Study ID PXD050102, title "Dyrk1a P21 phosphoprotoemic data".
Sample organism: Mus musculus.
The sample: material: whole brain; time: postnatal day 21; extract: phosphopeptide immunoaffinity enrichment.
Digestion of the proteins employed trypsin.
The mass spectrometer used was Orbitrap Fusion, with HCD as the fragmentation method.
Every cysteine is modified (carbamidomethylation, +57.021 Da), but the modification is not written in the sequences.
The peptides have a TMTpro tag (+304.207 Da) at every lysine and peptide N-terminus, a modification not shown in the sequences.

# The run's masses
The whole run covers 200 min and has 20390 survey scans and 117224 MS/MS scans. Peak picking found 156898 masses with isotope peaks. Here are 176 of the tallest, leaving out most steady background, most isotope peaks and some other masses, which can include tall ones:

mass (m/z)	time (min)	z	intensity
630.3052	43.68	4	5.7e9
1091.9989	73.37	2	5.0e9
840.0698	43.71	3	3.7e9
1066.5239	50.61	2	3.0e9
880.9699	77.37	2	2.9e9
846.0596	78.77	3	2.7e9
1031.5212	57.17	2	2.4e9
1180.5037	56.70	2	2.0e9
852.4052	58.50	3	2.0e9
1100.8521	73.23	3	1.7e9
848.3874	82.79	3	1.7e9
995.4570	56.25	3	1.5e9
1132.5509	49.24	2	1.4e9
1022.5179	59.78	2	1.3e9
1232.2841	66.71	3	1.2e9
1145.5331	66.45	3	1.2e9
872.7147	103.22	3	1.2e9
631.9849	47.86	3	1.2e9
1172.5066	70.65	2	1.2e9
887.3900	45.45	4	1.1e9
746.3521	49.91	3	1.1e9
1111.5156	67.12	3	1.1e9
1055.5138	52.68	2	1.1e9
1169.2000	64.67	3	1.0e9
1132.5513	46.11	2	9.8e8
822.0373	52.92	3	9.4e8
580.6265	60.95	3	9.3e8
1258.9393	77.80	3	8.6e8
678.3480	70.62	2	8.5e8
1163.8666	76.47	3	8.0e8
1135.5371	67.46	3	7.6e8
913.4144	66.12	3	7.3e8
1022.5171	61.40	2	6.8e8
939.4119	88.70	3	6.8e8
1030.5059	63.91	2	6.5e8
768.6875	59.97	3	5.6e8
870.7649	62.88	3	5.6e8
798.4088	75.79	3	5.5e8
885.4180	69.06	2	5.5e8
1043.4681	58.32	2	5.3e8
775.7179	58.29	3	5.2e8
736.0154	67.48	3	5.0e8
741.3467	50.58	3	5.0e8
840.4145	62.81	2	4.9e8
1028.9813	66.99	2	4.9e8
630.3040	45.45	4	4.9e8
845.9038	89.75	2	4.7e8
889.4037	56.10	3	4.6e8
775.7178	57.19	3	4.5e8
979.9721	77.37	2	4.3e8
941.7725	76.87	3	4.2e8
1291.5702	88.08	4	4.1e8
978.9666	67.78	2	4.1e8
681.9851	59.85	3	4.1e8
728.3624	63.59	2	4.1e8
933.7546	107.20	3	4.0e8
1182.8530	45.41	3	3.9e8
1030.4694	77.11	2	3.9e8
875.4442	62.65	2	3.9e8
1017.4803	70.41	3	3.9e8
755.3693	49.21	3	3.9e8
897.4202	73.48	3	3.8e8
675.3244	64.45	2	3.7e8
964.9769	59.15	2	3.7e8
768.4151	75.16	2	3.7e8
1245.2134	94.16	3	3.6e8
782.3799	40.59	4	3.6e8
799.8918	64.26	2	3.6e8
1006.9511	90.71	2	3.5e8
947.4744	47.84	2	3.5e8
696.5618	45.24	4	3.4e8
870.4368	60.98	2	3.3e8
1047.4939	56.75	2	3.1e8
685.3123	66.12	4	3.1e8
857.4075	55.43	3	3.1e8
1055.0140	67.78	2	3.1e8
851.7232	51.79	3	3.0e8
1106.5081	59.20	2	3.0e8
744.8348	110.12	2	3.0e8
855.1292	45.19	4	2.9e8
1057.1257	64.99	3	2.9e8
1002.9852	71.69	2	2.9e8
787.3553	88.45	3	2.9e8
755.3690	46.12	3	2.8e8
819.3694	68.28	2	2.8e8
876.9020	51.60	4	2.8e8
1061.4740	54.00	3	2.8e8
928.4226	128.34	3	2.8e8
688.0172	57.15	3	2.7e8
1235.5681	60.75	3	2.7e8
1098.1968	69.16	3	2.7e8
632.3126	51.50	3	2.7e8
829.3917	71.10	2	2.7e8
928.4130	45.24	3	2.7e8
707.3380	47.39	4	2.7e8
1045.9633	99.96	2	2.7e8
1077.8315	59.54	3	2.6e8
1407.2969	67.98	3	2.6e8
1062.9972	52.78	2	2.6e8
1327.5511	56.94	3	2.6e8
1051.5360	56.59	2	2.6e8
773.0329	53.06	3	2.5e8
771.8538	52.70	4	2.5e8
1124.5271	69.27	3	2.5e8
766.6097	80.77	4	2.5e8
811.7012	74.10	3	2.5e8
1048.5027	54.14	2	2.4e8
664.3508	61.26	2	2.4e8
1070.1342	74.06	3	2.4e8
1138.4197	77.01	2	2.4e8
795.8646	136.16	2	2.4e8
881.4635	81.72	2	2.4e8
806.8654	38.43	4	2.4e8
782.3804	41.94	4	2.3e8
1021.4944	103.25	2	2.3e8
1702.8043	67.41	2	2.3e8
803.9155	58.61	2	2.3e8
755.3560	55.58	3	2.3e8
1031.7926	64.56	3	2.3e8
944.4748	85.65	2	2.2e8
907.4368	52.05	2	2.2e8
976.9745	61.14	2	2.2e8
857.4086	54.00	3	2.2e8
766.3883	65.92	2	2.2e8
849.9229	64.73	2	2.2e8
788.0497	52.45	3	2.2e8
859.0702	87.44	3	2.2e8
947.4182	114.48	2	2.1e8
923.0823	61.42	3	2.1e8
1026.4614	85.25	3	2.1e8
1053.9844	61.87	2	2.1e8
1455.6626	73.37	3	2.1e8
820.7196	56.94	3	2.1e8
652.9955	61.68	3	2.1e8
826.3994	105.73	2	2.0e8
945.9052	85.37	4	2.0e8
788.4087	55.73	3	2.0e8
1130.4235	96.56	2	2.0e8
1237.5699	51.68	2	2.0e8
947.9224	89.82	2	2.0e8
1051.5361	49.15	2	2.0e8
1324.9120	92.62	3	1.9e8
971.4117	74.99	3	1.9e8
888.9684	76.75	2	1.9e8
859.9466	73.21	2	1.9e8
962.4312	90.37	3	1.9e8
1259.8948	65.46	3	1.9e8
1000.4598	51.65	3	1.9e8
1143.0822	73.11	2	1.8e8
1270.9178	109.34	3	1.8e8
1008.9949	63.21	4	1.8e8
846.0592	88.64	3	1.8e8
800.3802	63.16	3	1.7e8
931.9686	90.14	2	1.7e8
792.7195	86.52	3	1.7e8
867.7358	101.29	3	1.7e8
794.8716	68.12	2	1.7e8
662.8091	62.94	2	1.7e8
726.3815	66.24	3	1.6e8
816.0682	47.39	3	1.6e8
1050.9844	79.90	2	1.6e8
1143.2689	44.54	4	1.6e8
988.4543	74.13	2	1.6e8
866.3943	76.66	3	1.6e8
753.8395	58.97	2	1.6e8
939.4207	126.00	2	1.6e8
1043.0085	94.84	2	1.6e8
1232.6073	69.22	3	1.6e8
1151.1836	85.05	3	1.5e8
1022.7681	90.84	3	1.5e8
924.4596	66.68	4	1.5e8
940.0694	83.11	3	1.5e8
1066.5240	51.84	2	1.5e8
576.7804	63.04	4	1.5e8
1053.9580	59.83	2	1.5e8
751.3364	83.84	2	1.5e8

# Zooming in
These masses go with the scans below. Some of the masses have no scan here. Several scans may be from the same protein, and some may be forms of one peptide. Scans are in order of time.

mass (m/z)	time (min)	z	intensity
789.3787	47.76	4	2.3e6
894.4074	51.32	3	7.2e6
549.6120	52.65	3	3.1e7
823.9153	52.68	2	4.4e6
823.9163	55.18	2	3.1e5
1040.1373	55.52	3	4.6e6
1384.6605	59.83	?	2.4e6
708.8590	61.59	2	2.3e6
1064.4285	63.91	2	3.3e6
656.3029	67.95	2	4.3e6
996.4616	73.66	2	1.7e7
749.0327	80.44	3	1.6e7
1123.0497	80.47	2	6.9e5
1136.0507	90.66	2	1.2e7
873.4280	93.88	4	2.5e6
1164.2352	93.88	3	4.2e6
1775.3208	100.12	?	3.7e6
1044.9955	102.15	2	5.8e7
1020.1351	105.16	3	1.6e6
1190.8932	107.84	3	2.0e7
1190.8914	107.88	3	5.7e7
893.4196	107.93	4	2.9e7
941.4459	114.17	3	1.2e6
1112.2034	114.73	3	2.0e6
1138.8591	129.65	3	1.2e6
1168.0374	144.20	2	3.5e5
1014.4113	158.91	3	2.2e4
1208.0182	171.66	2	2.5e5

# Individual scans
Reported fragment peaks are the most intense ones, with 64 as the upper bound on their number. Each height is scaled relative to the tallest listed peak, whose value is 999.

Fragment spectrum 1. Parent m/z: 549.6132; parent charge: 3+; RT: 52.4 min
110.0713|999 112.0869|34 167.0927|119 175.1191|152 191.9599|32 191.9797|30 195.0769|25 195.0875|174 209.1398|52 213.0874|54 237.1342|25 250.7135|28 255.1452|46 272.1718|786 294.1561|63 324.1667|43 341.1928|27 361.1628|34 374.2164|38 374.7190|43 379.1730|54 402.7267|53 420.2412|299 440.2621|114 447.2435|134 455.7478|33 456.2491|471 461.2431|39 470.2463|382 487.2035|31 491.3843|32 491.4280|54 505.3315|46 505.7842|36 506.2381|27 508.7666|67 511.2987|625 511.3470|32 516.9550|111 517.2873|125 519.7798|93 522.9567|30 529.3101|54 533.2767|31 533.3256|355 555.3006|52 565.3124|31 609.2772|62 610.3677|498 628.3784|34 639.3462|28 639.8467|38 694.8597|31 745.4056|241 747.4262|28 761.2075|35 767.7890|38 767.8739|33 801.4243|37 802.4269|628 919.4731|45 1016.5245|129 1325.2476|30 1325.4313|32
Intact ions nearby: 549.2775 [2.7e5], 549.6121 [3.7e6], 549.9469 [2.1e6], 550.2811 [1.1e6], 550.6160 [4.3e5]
Fragment matches: y1 175.12, y2 272.17, y5 609.28, b1 420.24, b2 533.33, b4 745.41, b5 802.43, b6^2 470.25, b7^2 519.78, b8^2 555.30, y2-NH3 255.15, y3-H3PO4 341.19, y4-H3PO4 440.26, y5-H3PO4 511.30, y6-H3PO4 610.37, y7-H3PO4 747.43, y7-H3PO4^2 374.22, y8-H3PO4^2 402.73, y9-H3PO4 919.47, y10-H3PO4 1016.52, y10-H3PO4^2 508.77, y11-H3PO4^2 565.31, b6-H2O^2 461.24, b10-H3PO4^2 639.35, a2 505.33, parent-H3PO4^3 516.96, int. GH-CO 167.09, int. GH 195.09, int. HV-CO 209.14, int. PD 213.09, int. HV 237.13, int. GHV 294.16, int. PDGHV 506.24, imm H 110.07, imm R-NH3 112.09, parent-H3PO4^3 13C 517.29, b10-H3PO4^2 13C 639.85
Sequence: DLPDGHVAVS(ph)PR, very strong, 99%

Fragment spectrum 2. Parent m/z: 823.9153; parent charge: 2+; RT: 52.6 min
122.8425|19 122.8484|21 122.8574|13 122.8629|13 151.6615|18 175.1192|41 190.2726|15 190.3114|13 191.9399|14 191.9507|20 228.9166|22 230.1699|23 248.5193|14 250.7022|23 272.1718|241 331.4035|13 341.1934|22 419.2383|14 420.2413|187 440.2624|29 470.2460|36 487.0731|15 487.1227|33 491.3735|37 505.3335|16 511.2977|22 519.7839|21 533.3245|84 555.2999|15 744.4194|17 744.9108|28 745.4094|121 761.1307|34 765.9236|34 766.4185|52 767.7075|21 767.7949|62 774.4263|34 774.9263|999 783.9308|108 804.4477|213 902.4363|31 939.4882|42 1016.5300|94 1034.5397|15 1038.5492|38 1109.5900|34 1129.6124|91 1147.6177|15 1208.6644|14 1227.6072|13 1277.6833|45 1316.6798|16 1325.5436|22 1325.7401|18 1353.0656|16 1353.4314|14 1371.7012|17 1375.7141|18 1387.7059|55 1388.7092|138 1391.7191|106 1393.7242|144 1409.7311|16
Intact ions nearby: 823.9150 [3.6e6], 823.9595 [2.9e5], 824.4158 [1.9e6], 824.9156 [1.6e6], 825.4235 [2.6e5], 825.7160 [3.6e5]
Same neutral mass as scan 1, at another charge and at about the same time. Recurring here: scan 1's b1, b2, b4, b6^2, b7^2, b8^2, y1 and y2.
Fragment matches: y1 175.12, y2 272.17, y8 902.44, y11 1227.61, b1 420.24, b2 533.32, b4 745.41, b6 939.49, b6^2 470.25, b7 1038.55, b7^2 519.78, b8 1109.59, b8^2 555.30, b9 1208.66, y3-H3PO4 341.19, y4-H3PO4 440.26, y5-H3PO4 511.30, y8-H3PO4 804.45, y10-H3PO4 1016.53, y11-H3PO4 1129.61, b10-H3PO4 1277.68, a2 505.33, parent-H3PO4^2 774.93
Sequence: DLPDGHVAVS(ph)PR, very strong, 99%

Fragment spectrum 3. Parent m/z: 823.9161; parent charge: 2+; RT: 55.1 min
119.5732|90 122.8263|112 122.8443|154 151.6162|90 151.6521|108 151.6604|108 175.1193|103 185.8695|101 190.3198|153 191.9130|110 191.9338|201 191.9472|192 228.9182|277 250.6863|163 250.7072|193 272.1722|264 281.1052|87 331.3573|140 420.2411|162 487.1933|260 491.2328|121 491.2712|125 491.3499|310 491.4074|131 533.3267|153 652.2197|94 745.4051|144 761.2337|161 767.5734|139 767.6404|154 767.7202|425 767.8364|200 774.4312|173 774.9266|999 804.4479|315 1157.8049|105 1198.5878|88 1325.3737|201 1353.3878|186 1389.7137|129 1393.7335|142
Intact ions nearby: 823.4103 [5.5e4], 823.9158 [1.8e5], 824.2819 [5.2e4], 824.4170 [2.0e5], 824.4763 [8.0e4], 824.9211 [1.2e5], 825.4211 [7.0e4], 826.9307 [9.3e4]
The same neutral mass as scan 1, at another charge, but 3 min later. Recurring here: scan 1's b1, b2, b4, y1 and y2.
Fragment matches: y1 175.12, y2 272.17, b1 420.24, b2 533.33, b4 745.41, y8-H3PO4 804.45, parent-H3PO4^2 774.93
Sequence: DLPDGHVAVS(ph)PR, strong, 90%

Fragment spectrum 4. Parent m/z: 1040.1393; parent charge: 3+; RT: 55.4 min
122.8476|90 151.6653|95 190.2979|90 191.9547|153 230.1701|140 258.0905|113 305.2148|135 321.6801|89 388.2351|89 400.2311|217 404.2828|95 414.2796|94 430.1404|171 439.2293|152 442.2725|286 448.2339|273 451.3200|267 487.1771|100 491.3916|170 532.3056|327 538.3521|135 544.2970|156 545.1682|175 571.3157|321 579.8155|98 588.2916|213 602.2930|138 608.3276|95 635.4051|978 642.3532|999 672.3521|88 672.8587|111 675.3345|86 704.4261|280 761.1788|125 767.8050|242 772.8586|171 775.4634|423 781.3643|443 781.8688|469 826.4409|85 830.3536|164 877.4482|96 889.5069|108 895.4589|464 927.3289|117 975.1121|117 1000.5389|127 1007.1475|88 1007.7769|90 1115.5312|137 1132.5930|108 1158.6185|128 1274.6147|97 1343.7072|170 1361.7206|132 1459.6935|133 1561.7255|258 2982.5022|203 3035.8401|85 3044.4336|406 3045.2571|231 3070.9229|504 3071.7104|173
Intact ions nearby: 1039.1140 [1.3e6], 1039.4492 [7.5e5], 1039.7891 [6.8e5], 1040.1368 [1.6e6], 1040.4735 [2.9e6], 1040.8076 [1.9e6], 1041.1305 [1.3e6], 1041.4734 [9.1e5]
Fragment matches: y1 451.32, y2 538.35, y3 635.41, y12^2 830.35, b1 442.27, b2 571.32, b3 642.35, b3^2 321.68, b5 826.44, b8^2 602.29, b9 1274.61, b11 1459.69, y4-H3PO4 704.43, y5-H3PO4 775.46, y5-H3PO4^2 388.24, y6-H3PO4 889.51, y8-H3PO4 1132.59, y12-H3PO4 1561.73, y12-H3PO4^2 781.36, b6-H3PO4 895.46, b6-H3PO4^2 448.23, b11-H3PO4 1361.72, a1 414.28, int. PC 258.09, int. PCGD 430.14, int. PCGDD 545.17, cleaved tag 305.21, y12-H3PO4^2 13C 781.87
Sequence: HEAPSS(ph)PLAGQPCGDDQNAS(ph)PSK, very strong, 98%

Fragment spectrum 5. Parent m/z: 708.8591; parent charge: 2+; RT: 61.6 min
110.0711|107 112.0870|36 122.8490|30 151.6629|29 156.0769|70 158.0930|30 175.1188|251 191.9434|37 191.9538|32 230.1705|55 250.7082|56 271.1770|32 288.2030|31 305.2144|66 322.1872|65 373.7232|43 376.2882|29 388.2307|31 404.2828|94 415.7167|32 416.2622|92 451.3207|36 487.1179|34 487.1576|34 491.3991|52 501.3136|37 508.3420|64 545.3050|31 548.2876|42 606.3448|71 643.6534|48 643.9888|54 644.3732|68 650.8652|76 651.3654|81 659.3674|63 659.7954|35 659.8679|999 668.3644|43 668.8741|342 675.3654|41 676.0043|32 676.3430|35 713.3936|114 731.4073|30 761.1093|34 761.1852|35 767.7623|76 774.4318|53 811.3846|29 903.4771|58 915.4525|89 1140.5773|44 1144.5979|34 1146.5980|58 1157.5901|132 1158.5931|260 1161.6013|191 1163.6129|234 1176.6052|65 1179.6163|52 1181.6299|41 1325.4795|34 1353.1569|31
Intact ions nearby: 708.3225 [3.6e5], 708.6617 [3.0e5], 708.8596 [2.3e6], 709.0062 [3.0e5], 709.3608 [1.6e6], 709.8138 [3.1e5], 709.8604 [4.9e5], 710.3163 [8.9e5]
Fragment matches: y1 175.12, y2 288.20, y3 416.26, y4 545.31, y5 644.37, b1 404.28, b3 606.34, y1-NH3 158.09, y2-NH3 271.18, y6-H3PO4 713.39, y8-H3PO4 915.45, b4-H3PO4 675.37, b5-H3PO4 774.43, b6-H3PO4 903.48, a1 376.29, parent-H3PO4^2 659.87, imm R-NH3 112.09, cleaved tag 305.21
Sequence: VSDS(ph)VEQLR, very strong, 98%

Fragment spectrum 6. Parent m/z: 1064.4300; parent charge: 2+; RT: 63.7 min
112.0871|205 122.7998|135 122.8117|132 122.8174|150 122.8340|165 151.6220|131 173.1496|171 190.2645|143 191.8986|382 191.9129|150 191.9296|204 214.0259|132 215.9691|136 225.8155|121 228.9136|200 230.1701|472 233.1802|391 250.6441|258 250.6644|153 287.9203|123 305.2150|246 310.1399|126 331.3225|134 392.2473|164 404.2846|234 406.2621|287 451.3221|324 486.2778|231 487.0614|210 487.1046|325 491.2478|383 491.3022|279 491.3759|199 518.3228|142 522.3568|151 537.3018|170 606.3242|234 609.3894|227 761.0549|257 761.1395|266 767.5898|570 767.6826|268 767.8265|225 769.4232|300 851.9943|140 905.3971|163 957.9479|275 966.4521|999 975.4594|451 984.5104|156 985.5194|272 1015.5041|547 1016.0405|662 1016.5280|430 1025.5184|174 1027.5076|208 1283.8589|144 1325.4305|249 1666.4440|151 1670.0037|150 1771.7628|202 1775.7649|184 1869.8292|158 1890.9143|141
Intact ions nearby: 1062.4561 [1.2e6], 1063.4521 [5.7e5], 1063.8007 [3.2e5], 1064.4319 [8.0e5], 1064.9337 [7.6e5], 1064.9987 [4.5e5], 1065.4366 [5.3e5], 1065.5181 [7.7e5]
Fragment matches: y1 451.32, y2 522.36, y3 609.39, y4 769.42, y6 1027.51, b1 406.26, b2 537.30, b3-H3PO4 606.32, cleaved tag 305.22
Sequence: TMS(ph)S(ph)DDEECSAK, strong, 90%

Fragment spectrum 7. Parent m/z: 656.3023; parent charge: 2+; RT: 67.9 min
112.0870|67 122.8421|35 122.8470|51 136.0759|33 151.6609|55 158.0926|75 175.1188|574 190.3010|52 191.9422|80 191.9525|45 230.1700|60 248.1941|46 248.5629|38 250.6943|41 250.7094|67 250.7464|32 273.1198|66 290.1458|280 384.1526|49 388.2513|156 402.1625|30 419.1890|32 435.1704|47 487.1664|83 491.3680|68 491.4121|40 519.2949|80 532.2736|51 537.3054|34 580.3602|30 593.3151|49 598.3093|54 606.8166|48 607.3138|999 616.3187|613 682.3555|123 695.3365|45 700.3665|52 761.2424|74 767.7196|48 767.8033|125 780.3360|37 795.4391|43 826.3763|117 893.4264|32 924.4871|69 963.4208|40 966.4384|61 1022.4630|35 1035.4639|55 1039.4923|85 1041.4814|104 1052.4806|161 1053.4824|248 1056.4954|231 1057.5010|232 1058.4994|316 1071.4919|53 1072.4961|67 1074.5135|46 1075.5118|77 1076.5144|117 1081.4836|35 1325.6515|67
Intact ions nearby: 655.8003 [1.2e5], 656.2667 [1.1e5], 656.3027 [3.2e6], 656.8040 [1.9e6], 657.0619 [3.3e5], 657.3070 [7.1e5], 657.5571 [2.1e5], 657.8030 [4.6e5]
Fragment matches: y1 175.12, y2 290.15, y3 419.19, y4 532.27, y5 695.34, y6 826.38, b3 780.34, b4 893.43, b5 1022.46, y1-NH3 158.09, y2-NH3 273.12, y3-NH3 402.16, b2-H3PO4 519.29, b3-H3PO4 682.36, b4-H3PO4 795.44, b5-H3PO4 924.49, parent-H3PO4^2 607.31, imm R-NH3 112.09, imm Y 136.08
Sequence: T(ph)MYLEDR, very strong, 99%

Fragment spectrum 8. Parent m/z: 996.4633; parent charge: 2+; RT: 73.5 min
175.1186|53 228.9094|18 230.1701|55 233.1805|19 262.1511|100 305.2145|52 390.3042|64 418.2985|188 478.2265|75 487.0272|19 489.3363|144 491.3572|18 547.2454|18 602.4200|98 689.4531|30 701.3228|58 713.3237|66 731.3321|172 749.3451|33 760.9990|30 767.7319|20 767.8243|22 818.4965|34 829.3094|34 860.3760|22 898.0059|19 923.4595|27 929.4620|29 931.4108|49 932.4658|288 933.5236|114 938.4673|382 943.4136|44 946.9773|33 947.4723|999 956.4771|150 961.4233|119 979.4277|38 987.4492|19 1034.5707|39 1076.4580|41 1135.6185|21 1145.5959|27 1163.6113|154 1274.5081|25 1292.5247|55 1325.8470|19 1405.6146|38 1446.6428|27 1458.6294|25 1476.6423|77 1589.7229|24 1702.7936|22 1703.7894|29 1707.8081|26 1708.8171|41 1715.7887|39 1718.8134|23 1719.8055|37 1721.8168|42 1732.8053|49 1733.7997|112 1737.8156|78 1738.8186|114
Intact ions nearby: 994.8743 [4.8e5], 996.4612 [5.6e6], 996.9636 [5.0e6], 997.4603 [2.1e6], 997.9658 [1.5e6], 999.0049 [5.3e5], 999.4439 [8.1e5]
Fragment matches: y1 175.12, y2 262.15, y4 478.23, y7 829.31, b1 418.30, b2 489.34, b3 602.42, b4 689.45, b5 818.50, b6 933.52, b7 1034.57, b8 1163.61, y5-H3PO4 547.25, y7-H3PO4 731.33, y8-H3PO4 860.38, y9-H3PO4 961.42, y10-H3PO4 1076.46, y12-H3PO4 1292.52, y13-H3PO4 1405.61, y14-H3PO4 1476.64, b8-H2O 1145.60, a1 390.30, a8 1135.62, parent-H3PO4^2 947.47, parent-H2O^2 987.45, cleaved tag 305.21
Sequence: LALSEDTEPSS(ph)SESR, moderate, 80%; or LALSEDTEPS(ph)SSESR, very weak, 15%

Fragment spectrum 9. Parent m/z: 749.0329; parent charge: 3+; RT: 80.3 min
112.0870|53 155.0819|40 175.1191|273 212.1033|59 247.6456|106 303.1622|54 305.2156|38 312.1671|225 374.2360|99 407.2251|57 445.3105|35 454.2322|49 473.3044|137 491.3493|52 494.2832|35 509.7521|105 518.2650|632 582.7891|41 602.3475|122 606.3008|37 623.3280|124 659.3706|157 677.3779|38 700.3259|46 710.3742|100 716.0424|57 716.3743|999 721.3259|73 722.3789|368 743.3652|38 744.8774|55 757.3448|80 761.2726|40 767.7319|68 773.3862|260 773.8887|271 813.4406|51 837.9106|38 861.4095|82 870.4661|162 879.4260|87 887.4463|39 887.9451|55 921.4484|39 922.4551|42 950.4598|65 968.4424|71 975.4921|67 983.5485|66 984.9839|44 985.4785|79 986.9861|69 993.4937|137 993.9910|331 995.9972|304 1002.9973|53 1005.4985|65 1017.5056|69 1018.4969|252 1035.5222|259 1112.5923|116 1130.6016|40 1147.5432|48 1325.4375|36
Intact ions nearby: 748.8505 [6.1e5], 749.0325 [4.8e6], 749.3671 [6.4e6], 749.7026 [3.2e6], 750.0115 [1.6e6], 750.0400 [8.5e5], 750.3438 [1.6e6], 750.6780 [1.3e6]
Fragment matches: y1 175.12, y3 494.28, y3^2 247.65, y4 623.33, y4^2 312.17, y8 1035.52, y8^2 518.27, y9^2 582.79, y13^2 744.88, y14^2 773.39, y15^2 837.91, y16^2 887.45, b3 700.33, b4 757.34, b7 968.44, y4-NH3 606.30, y4-H2O^2 303.16, y5-NH3 721.33, y7-NH3 921.45, y8-H2O 1017.51, y8-NH3 1018.50, y8-NH3^2 509.75, y9-NH3 1147.54, b2-H3PO4 473.30, b3-H3PO4 602.35, b4-H3PO4 659.37, b6-H3PO4 813.44, b7-H3PO4 870.47, b8-H3PO4 983.55, b9-H3PO4 1112.59, parent-H3PO4^3 716.37, parent-NH3^3 743.37, int. GP 155.08, int. GPG 212.10, int. PGGLE 454.23, imm R-NH3 112.09, cleaved tag 305.22, y14^2 13C 773.89, y16^2 13C 887.95, y7-NH3 13C 922.46
Sequence: S(ph)VEGPGGLEPSLDEYRR, very strong, 99%

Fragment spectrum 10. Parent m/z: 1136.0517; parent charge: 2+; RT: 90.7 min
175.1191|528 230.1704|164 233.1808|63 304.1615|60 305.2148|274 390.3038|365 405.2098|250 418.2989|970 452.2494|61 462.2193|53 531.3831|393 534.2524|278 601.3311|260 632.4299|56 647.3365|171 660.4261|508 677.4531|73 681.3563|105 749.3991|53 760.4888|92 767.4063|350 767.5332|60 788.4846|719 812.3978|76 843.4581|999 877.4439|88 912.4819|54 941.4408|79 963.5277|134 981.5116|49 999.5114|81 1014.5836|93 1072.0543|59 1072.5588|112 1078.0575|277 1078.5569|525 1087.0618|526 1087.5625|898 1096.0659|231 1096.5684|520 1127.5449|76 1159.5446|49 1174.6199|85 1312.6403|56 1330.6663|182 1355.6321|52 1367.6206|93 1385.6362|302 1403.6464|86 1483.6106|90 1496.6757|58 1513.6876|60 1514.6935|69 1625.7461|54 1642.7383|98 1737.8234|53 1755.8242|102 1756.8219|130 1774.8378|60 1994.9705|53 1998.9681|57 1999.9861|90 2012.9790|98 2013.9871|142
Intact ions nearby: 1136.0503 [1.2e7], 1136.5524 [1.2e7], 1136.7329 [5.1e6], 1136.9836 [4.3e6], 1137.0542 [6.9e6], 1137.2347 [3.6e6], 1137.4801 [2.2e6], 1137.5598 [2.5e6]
Fragment matches: y1 175.12, y2 304.16, y3 405.21, y4 534.25, y5 647.34, y7 843.46, y12 1483.61, b1 418.30, b2 531.38, b3 660.43, b4 788.48, b6 1014.58, b7 1174.62, y8-H3PO4 912.48, y9-H3PO4 999.51, y10-H3PO4 1159.54, y12-H3PO4 1385.64, y13-H3PO4 1513.69, y14-H3PO4 1642.74, y15-H3PO4 1755.82, b9-H3PO4 1330.67, a1 390.30, a3 632.43, a4 760.49, parent-H3PO4^2 1087.06, parent-NH3^2 1127.54, cleaved tag 305.21, parent-H3PO4^2 13C 1087.56, y13-H3PO4 13C 1514.69, y15-H3PO4 13C 1756.82
Sequence: IIEQPECSS(ph)PVIETER, strong, 95%

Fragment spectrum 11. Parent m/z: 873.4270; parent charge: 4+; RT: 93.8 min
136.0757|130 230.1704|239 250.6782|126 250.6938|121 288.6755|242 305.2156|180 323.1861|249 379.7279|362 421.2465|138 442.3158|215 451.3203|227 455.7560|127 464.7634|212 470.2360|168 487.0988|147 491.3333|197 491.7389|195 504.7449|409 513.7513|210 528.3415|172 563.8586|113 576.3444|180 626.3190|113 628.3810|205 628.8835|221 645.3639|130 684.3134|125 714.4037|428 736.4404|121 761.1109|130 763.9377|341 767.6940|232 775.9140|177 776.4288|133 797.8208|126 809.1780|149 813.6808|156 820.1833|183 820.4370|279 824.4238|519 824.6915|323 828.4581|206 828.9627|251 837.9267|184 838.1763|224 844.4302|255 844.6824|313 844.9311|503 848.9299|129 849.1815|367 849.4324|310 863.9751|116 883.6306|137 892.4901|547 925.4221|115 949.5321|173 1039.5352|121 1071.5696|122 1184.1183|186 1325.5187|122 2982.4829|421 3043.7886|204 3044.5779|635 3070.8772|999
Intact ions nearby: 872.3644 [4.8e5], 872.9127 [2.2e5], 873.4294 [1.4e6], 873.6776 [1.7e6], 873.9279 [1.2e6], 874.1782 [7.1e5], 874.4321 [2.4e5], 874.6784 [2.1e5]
Fragment matches: y1 451.32, y2 883.63, y2^2 442.32, y4^2 528.34, y5^2 563.86, y6^2 628.38, y8^2 714.40, y9^2 763.94, y10^2 828.46, y11^2 863.98, y12^2 892.49, y17^2 1184.12, b2 576.34, b2^2 288.68, b10^2 797.82, b3-H3PO4 645.36, b3-H3PO4^2 323.19, b4-H3PO4^2 379.73, b5-H3PO4^2 470.24, b6-H3PO4^2 513.75, b9-H3PO4^2 684.31, parent-H3PO4^4 848.93, cleaved tag 305.22, y6^2 13C 628.88, y10^2 13C 828.96, parent-H3PO4^4 13C 849.18, parent-H3PO4^4 13C2 849.43
Sequence: RDS(ph)LT(ph)SPEDELGAEVGDEAGDKK, weak, 60%; or RDS(ph)LTS(ph)PEDELGAEVGDEAGDKK, weak, 40%

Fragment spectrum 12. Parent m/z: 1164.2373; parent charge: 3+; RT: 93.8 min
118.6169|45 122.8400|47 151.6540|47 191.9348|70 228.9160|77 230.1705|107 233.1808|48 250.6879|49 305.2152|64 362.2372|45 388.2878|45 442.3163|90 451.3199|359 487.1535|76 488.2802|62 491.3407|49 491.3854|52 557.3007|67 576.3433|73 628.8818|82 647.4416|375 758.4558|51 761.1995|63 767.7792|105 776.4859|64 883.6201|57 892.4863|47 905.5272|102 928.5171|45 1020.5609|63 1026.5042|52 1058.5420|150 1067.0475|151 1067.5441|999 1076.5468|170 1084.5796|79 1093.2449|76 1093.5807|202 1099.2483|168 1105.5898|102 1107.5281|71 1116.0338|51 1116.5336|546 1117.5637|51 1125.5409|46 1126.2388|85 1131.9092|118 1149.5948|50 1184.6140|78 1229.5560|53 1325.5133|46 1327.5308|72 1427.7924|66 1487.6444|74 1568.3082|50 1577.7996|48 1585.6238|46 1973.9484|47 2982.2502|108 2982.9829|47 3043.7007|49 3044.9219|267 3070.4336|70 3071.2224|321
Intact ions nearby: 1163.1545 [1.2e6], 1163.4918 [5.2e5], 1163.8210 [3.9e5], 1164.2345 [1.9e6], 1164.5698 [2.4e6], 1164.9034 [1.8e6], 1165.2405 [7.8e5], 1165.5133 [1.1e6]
Fragment matches: y1 451.32, y2 883.62, y2^2 442.32, y8 1427.79, y12^2 892.49, b2 576.34, b4-H3PO4 758.46, b6-H3PO4 1026.50, cleaved tag 305.22
Sequence: RDS(ph)LTS(ph)PEDELGAEVGDEAGDKK, weak, 60%; or RDSLT(ph)S(ph)PEDELGAEVGDEAGDKK, very weak, 25%; or RDS(ph)LT(ph)SPEDELGAEVGDEAGDKK, very weak, 5%

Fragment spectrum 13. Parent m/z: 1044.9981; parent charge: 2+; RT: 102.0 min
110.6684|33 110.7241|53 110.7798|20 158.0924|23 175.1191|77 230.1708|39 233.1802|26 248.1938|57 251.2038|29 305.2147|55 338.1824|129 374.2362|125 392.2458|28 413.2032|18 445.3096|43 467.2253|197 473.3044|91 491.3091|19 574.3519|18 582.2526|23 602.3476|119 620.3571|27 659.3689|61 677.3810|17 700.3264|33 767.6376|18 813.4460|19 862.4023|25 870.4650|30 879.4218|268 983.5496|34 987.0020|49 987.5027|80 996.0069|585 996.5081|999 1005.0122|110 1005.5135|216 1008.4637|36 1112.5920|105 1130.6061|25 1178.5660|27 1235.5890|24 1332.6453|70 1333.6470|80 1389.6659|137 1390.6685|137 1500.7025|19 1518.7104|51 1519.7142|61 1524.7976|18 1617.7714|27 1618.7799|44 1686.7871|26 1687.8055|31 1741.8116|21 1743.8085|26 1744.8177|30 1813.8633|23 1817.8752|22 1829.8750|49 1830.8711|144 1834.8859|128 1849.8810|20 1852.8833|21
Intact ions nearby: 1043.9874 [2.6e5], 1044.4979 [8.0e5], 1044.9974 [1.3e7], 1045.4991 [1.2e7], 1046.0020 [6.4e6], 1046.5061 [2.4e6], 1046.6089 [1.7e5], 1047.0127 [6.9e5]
Relative to scan 9, this peptide measures about 156.10 Da lighter. Shared peaks include that scan's b3 and y1. Moved by the same mass: scan 9's y3 to 338.18 (y2 here), y4 to 467.23 (y3 here), y8 to 879.42 (y7 here).
Fragment matches: y1 175.12, y2 338.18, y3 467.23, y4 582.25, y7 879.42, y8 1008.46, y10 1178.57, y11 1235.59, y12 1332.65, y13 1389.67, y14 1518.71, y15 1617.77, b3 700.33, y1-NH3 158.09, y7-NH3 862.40, y14-H2O 1500.70, b2-H3PO4 473.30, b3-H3PO4 602.35, b4-H3PO4 659.37, b6-H3PO4 813.45, b7-H3PO4 870.47, b8-H3PO4 983.55, b9-H3PO4 1112.59, b13-H3PO4 1524.80, parent-H3PO4^2 996.01, int. PSLD 413.20, cleaved tag 305.21, parent-H3PO4^2 13C 996.51, y12 13C 1333.65, y13 13C 1390.67, y14 13C 1519.71, y15 13C 1618.78
Sequence: S(ph)VEGPGGLEPSLDEYR, very strong, 99%

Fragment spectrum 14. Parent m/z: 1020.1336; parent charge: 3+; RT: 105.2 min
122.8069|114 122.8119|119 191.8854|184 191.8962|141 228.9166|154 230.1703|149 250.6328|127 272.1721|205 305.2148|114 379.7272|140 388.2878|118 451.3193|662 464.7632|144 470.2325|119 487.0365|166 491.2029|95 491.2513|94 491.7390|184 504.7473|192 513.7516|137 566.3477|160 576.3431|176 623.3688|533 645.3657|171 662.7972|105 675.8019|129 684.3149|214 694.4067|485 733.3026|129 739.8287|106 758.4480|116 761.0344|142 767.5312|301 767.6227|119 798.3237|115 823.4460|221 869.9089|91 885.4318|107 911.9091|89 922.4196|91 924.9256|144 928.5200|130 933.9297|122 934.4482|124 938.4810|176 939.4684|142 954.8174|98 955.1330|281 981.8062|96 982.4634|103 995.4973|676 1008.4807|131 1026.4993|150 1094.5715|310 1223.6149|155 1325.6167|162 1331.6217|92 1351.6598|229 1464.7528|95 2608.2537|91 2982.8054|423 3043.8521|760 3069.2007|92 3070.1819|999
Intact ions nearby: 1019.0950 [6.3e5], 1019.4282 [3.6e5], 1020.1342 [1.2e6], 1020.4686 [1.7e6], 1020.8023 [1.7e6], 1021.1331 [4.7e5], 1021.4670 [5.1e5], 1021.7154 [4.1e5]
Fragment matches: y1 451.32, y2 566.35, y3 623.37, y4 694.41, y5 823.45, y6 938.48, y7 995.50, y8 1094.57, y9 1223.61, y11 1351.66, y12 1464.75, b2 576.34, b9^2 733.30, b3-H3PO4 645.37, b4-H3PO4 758.45, b4-H3PO4^2 379.73, b5-H3PO4 939.47, b5-H3PO4^2 470.23, b6-H3PO4 1026.50, b6-H3PO4^2 513.75, b9-H3PO4^2 684.31, b14-H3PO4^2 933.93, cleaved tag 305.21
Sequence: RDS(ph)LT(ph)SPEDELGAEVGDEAGDK, moderate, 75%; or RDS(ph)LTS(ph)PEDELGAEVGDEAGDK, very weak, 20%

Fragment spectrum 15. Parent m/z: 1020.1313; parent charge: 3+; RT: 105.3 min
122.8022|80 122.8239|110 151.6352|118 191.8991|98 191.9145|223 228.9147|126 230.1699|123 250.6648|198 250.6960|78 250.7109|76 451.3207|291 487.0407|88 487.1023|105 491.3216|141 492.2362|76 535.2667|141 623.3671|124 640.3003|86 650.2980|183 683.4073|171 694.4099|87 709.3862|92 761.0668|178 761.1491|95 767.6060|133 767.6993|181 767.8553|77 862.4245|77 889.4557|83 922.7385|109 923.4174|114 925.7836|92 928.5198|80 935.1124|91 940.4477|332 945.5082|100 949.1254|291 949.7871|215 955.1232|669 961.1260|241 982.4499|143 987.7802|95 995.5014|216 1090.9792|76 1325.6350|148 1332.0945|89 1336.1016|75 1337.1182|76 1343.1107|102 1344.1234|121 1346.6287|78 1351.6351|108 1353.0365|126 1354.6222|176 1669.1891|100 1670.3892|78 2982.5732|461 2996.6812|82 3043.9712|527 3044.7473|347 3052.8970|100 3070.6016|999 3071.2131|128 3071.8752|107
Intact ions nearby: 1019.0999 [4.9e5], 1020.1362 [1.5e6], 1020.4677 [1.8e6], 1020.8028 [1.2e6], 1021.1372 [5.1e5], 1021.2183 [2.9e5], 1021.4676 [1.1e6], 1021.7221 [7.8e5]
Fragment matches: y1 451.32, y3 623.37, y4 694.41, y7 995.50, b5-NH3 940.45
Sequence: RDSLT(ph)S(ph)PEDELGAEVGDEAGDK, weak, 40%; or RDS(ph)LTS(ph)PEDELGAEVGDEAGDK, very weak, 20%

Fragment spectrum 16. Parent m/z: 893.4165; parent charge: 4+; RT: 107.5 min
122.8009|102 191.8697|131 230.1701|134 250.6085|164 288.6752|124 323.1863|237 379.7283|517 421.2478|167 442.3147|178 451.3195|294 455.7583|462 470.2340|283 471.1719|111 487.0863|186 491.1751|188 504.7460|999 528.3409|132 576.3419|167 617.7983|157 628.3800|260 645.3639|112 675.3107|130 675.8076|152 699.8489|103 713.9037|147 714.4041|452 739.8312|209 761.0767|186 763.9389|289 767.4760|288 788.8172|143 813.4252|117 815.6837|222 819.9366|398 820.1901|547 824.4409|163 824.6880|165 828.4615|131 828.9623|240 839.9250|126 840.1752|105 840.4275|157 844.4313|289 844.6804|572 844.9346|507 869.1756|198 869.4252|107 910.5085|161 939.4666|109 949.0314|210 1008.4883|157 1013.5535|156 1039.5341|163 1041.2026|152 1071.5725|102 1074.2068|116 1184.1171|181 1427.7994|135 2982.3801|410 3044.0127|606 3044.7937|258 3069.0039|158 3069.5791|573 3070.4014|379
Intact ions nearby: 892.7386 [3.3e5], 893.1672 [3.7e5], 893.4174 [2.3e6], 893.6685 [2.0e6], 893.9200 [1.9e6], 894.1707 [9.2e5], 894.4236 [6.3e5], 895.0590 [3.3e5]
Fragment matches: y1 451.32, y2^2 442.31, y4^2 528.34, y6^2 628.38, y8 1427.80, y8^2 714.40, y9^2 763.94, y10^2 828.46, y13^2 949.03, y14^2 1013.55, y17^2 1184.12, b2 576.34, b2^2 288.68, b3-H3PO4 645.36, b3-H3PO4^2 323.19, b4-H3PO4^2 379.73, b5-H3PO4 939.47, b5-H3PO4^2 470.23, b10-H3PO4^2 788.82, int. PEDE 471.17, y10^2 13C 828.96
Sequence: RDS(ph)LT(ph)S(ph)PEDELGAEVGDEAGDKK, very strong, 99%

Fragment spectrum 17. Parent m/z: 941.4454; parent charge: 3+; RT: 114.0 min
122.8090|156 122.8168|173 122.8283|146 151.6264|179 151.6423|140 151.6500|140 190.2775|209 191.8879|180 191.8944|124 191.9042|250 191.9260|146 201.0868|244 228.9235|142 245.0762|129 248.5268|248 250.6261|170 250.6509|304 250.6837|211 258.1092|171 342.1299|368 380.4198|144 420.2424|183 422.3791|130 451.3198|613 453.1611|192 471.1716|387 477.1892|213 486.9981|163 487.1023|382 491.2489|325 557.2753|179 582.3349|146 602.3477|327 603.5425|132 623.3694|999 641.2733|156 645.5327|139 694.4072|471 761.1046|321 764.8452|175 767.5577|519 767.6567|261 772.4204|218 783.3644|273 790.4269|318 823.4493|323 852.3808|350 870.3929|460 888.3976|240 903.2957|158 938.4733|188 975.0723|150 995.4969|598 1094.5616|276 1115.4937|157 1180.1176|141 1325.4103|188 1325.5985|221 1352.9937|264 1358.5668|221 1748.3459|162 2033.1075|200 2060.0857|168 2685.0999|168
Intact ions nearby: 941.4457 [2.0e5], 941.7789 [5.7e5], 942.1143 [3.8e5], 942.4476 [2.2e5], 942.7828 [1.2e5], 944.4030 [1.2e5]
Fragment matches: y1 451.32, y3 623.37, y4 694.41, y5 823.45, y6 938.47, y7 995.50, y8 1094.56, b1 420.24, b5 888.40, b9 1358.57, b3-H3PO4 602.35, b4-H2O 783.36, b5-H3PO4 790.43, b5-H2O 870.39, int. GAE 258.11, int. PED 342.13, int. PEDE 471.17, int. PEDELG 641.27
Sequence: DS(ph)LTSPEDELGAEVGDEAGDK, strong, 95%

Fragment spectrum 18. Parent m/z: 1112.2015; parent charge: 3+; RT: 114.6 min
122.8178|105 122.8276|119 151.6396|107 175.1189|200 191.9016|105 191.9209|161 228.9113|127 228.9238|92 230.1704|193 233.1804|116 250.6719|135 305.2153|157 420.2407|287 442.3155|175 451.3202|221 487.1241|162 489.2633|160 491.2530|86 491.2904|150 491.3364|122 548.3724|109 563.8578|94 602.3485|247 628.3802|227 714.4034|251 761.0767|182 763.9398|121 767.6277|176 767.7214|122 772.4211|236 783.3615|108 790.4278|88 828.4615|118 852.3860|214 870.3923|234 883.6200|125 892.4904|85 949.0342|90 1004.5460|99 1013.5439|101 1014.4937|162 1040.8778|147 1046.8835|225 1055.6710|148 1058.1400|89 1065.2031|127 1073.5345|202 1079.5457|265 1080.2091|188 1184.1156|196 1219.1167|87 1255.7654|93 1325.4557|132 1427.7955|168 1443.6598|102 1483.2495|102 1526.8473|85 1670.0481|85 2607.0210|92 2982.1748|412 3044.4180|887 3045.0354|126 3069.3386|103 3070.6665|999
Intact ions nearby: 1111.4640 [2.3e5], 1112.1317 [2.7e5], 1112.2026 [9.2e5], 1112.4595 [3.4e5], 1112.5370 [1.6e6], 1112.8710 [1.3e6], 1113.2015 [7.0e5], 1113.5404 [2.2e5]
Relative to scan 16, this peptide measures about 236.05 Da lighter. The peaks in common include that scan's y6^2, y8, y8^2, y9^2, y10^2, y13^2, y14^2 and y17^2.
Fragment matches: y1 451.32, y2 883.62, y2^2 442.32, y4 1055.67, y5^2 563.86, y6 1255.77, y6^2 628.38, y8 1427.80, y8^2 714.40, y9 1526.85, y9^2 763.94, y10^2 828.46, y12^2 892.49, y13^2 949.03, y14^2 1013.54, y17^2 1184.12, b1 420.24, y14-H2O^2 1004.55, b2-H3PO4 489.26, b3-H3PO4 602.35, b4-H2O 783.36, b5-H3PO4 870.39, parent-H3PO4^3 1079.55, cleaved tag 305.22
Sequence: DS(ph)LTS(ph)PEDELGAEVGDEAGDKK, strong, 85%; or DS(ph)LT(ph)SPEDELGAEVGDEAGDKK, very weak, 15%

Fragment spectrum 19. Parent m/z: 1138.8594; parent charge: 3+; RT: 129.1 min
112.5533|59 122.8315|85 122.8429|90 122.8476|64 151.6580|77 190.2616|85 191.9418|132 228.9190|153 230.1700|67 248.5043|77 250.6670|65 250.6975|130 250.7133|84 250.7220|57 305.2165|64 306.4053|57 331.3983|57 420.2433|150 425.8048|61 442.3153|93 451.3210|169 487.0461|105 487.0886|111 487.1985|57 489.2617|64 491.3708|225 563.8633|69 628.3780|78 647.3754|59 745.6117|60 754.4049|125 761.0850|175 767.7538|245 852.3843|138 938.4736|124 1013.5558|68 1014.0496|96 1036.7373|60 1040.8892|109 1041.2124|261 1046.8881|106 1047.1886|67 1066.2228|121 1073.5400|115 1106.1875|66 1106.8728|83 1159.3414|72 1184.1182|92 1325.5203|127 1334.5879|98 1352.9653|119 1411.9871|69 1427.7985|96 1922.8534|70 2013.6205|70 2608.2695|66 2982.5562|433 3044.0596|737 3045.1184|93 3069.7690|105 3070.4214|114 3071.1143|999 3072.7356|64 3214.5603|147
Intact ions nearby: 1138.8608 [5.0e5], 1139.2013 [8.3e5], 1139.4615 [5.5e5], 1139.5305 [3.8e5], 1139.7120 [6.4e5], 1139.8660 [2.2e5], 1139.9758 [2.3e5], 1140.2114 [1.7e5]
Against scan 18, this peptide measures about 79.97 Da heavier. Recurring here: scan 18's b1, y1, y2^2, y5^2, y6^2, y8, y14^2 and y17^2.
Fragment matches: y1 451.32, y2^2 442.32, y5^2 563.86, y6^2 628.38, y8 1427.80, y14^2 1013.56, y17^2 1184.12, b1 420.24, b2-H3PO4 489.26, parent-H3PO4^3 1106.19, cleaved tag 305.22, y14^2 13C 1014.05
Sequence: DS(ph)LT(ph)S(ph)PEDELGAEVGDEAGDKK, strong, 90%

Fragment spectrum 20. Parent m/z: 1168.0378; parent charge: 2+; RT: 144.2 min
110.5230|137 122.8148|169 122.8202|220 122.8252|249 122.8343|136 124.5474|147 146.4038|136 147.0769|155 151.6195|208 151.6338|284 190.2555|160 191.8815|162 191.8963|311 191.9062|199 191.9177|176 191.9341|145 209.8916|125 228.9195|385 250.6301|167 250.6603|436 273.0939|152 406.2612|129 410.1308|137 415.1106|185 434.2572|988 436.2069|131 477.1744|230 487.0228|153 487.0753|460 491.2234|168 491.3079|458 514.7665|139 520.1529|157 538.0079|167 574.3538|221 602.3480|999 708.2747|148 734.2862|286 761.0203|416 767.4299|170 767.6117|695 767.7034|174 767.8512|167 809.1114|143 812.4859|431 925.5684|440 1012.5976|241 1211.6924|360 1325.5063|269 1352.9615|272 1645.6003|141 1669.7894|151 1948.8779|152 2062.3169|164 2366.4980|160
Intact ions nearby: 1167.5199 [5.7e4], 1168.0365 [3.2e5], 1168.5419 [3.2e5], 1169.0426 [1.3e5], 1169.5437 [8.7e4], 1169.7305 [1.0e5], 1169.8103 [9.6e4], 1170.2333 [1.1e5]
Fragment matches: b1 434.26, b3 602.35, b5 812.49, b6 925.57, b7 1012.60, b9 1211.69, y5-H3PO4 520.15, y7-H3PO4 734.29, a1 406.26, a3 574.35
Sequence: EPAPLLSAQYETLS(ph)DSDD, weak, 50%; or EPAPLLSAQYET(ph)LSDSDD, very weak, 20%; or EPAPLLSAQYETLSDS(ph)DD, very weak, 20%

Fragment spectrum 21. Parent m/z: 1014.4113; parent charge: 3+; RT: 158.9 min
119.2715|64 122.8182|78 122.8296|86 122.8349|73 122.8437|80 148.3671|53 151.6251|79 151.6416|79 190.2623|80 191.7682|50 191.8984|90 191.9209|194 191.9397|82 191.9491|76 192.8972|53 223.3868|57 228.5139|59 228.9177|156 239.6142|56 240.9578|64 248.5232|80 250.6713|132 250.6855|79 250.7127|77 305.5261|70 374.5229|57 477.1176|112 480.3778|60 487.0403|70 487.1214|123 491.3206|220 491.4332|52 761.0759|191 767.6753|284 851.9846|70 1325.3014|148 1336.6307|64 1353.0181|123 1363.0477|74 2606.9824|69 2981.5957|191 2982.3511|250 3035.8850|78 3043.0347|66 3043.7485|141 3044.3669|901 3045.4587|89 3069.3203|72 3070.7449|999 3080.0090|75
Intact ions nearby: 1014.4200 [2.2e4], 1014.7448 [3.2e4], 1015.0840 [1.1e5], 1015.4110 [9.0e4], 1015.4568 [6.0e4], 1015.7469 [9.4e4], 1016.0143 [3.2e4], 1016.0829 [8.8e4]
Fragment matches: -
Sequence: no peptide assigned

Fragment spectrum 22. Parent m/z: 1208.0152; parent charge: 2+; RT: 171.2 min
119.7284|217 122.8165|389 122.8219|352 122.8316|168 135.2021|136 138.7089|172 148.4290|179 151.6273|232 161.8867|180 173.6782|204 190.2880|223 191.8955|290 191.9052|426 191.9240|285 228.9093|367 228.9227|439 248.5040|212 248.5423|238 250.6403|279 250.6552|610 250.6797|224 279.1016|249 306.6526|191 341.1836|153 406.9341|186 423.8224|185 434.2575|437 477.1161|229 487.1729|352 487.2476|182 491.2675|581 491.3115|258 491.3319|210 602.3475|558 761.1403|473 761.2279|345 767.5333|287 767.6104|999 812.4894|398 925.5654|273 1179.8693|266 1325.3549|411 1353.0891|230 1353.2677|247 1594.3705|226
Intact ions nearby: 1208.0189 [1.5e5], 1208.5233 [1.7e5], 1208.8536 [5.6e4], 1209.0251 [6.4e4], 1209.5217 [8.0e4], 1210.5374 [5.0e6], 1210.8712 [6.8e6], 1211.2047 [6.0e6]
Fragment matches: b1 434.26, b3 602.35, b5 812.49, b6 925.57
Sequence: EPAPLLS(ph)AQYETLS(ph)DSDD, very weak, 25%; or EPAPLLS(ph)AQYETLSDS(ph)DD, very weak, 15%; or EPAPLLS(ph)AQYET(ph)LSDSDD, very weak, 10%

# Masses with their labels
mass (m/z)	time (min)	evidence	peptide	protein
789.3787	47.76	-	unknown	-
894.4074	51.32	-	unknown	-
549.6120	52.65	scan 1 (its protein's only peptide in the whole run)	DLPDGHVAVS(ph)PR	Camsap3 (rests on one peptide)
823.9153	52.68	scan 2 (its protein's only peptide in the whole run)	DLPDGHVAVS(ph)PR	Camsap3 (rests on one peptide)
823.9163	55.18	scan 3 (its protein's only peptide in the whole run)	DLPDGHVAVS(ph)PR	Camsap3 (rests on one peptide)
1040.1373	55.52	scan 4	HEAPSS(ph)PLAGQPCGDDQNAS(ph)PSK	a variant or close relative of Ncor1
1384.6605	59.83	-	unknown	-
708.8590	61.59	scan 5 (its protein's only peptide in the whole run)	VSDS(ph)VEQLR	Tomm34 (rests on one peptide)
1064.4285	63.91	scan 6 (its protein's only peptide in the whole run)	TMS(ph)S(ph)DDEECSAK	Ints10 (rests on one peptide)
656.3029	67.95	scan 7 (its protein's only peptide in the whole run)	T(ph)MYLEDR	Rab6a (or a close relative) (rests on one peptide)
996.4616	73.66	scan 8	LALSEDTEPSS(ph)SESR (site uncertain)	Fam171a2
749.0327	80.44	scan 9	S(ph)VEGPGGLEPSLDEYRR	Fam171a2
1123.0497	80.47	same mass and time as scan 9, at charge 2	S(ph)VEGPGGLEPSLDEYRR	Fam171a2
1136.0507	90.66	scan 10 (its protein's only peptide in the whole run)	IIEQPECSS(ph)PVIETER	Ap4e1 (rests on one peptide)
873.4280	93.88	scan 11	RDS(ph)LT(ph)SPEDELGAEVGDEAGDKK (site uncertain)	Fam171a2
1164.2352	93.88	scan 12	RDS(ph)LTS(ph)PEDELGAEVGDEAGDKK (site uncertain)	Fam171a2
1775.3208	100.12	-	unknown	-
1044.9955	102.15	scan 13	S(ph)VEGPGGLEPSLDEYR	Fam171a2
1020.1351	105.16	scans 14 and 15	RDS(ph)LT(ph)SPEDELGAEVGDEAGDK (site uncertain)	Fam171a2
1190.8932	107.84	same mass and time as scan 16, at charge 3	RDS(ph)LT(ph)S(ph)PEDELGAEVGDEAGDKK	Fam171a2
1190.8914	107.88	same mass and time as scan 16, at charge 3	RDS(ph)LT(ph)S(ph)PEDELGAEVGDEAGDKK	Fam171a2
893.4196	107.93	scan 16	RDS(ph)LT(ph)S(ph)PEDELGAEVGDEAGDKK	Fam171a2
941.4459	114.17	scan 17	DS(ph)LTSPEDELGAEVGDEAGDK	Fam171a2
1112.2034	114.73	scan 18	DS(ph)LTS(ph)PEDELGAEVGDEAGDKK (site uncertain)	Fam171a2
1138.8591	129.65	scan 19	DS(ph)LT(ph)S(ph)PEDELGAEVGDEAGDKK	Fam171a2
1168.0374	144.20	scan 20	EPAPLLSAQYETLS(ph)DSDD (site uncertain)	Ncor1
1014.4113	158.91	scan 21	unknown	-
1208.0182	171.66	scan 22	EPAPLLS(ph)AQYETLS(ph)DSDD (only a guess)	Ncor1, if the peptide is right

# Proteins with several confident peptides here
- Scans 4 and 20: 2 peptides of Nuclear receptor corepressor 1 (Ncor1, Q60974) or of its close relatives. Scan 22 may belong here too.
- Scans 8, 9, 11, 12, 13, 14, 16, 17, 18 and 19: 7 peptides of Protein FAM171A2 (Fam171a2, A2A699). These scans cover residues 445-461, 720-734 and 783-805 of its 822 residues. Scan 15 may belong here too.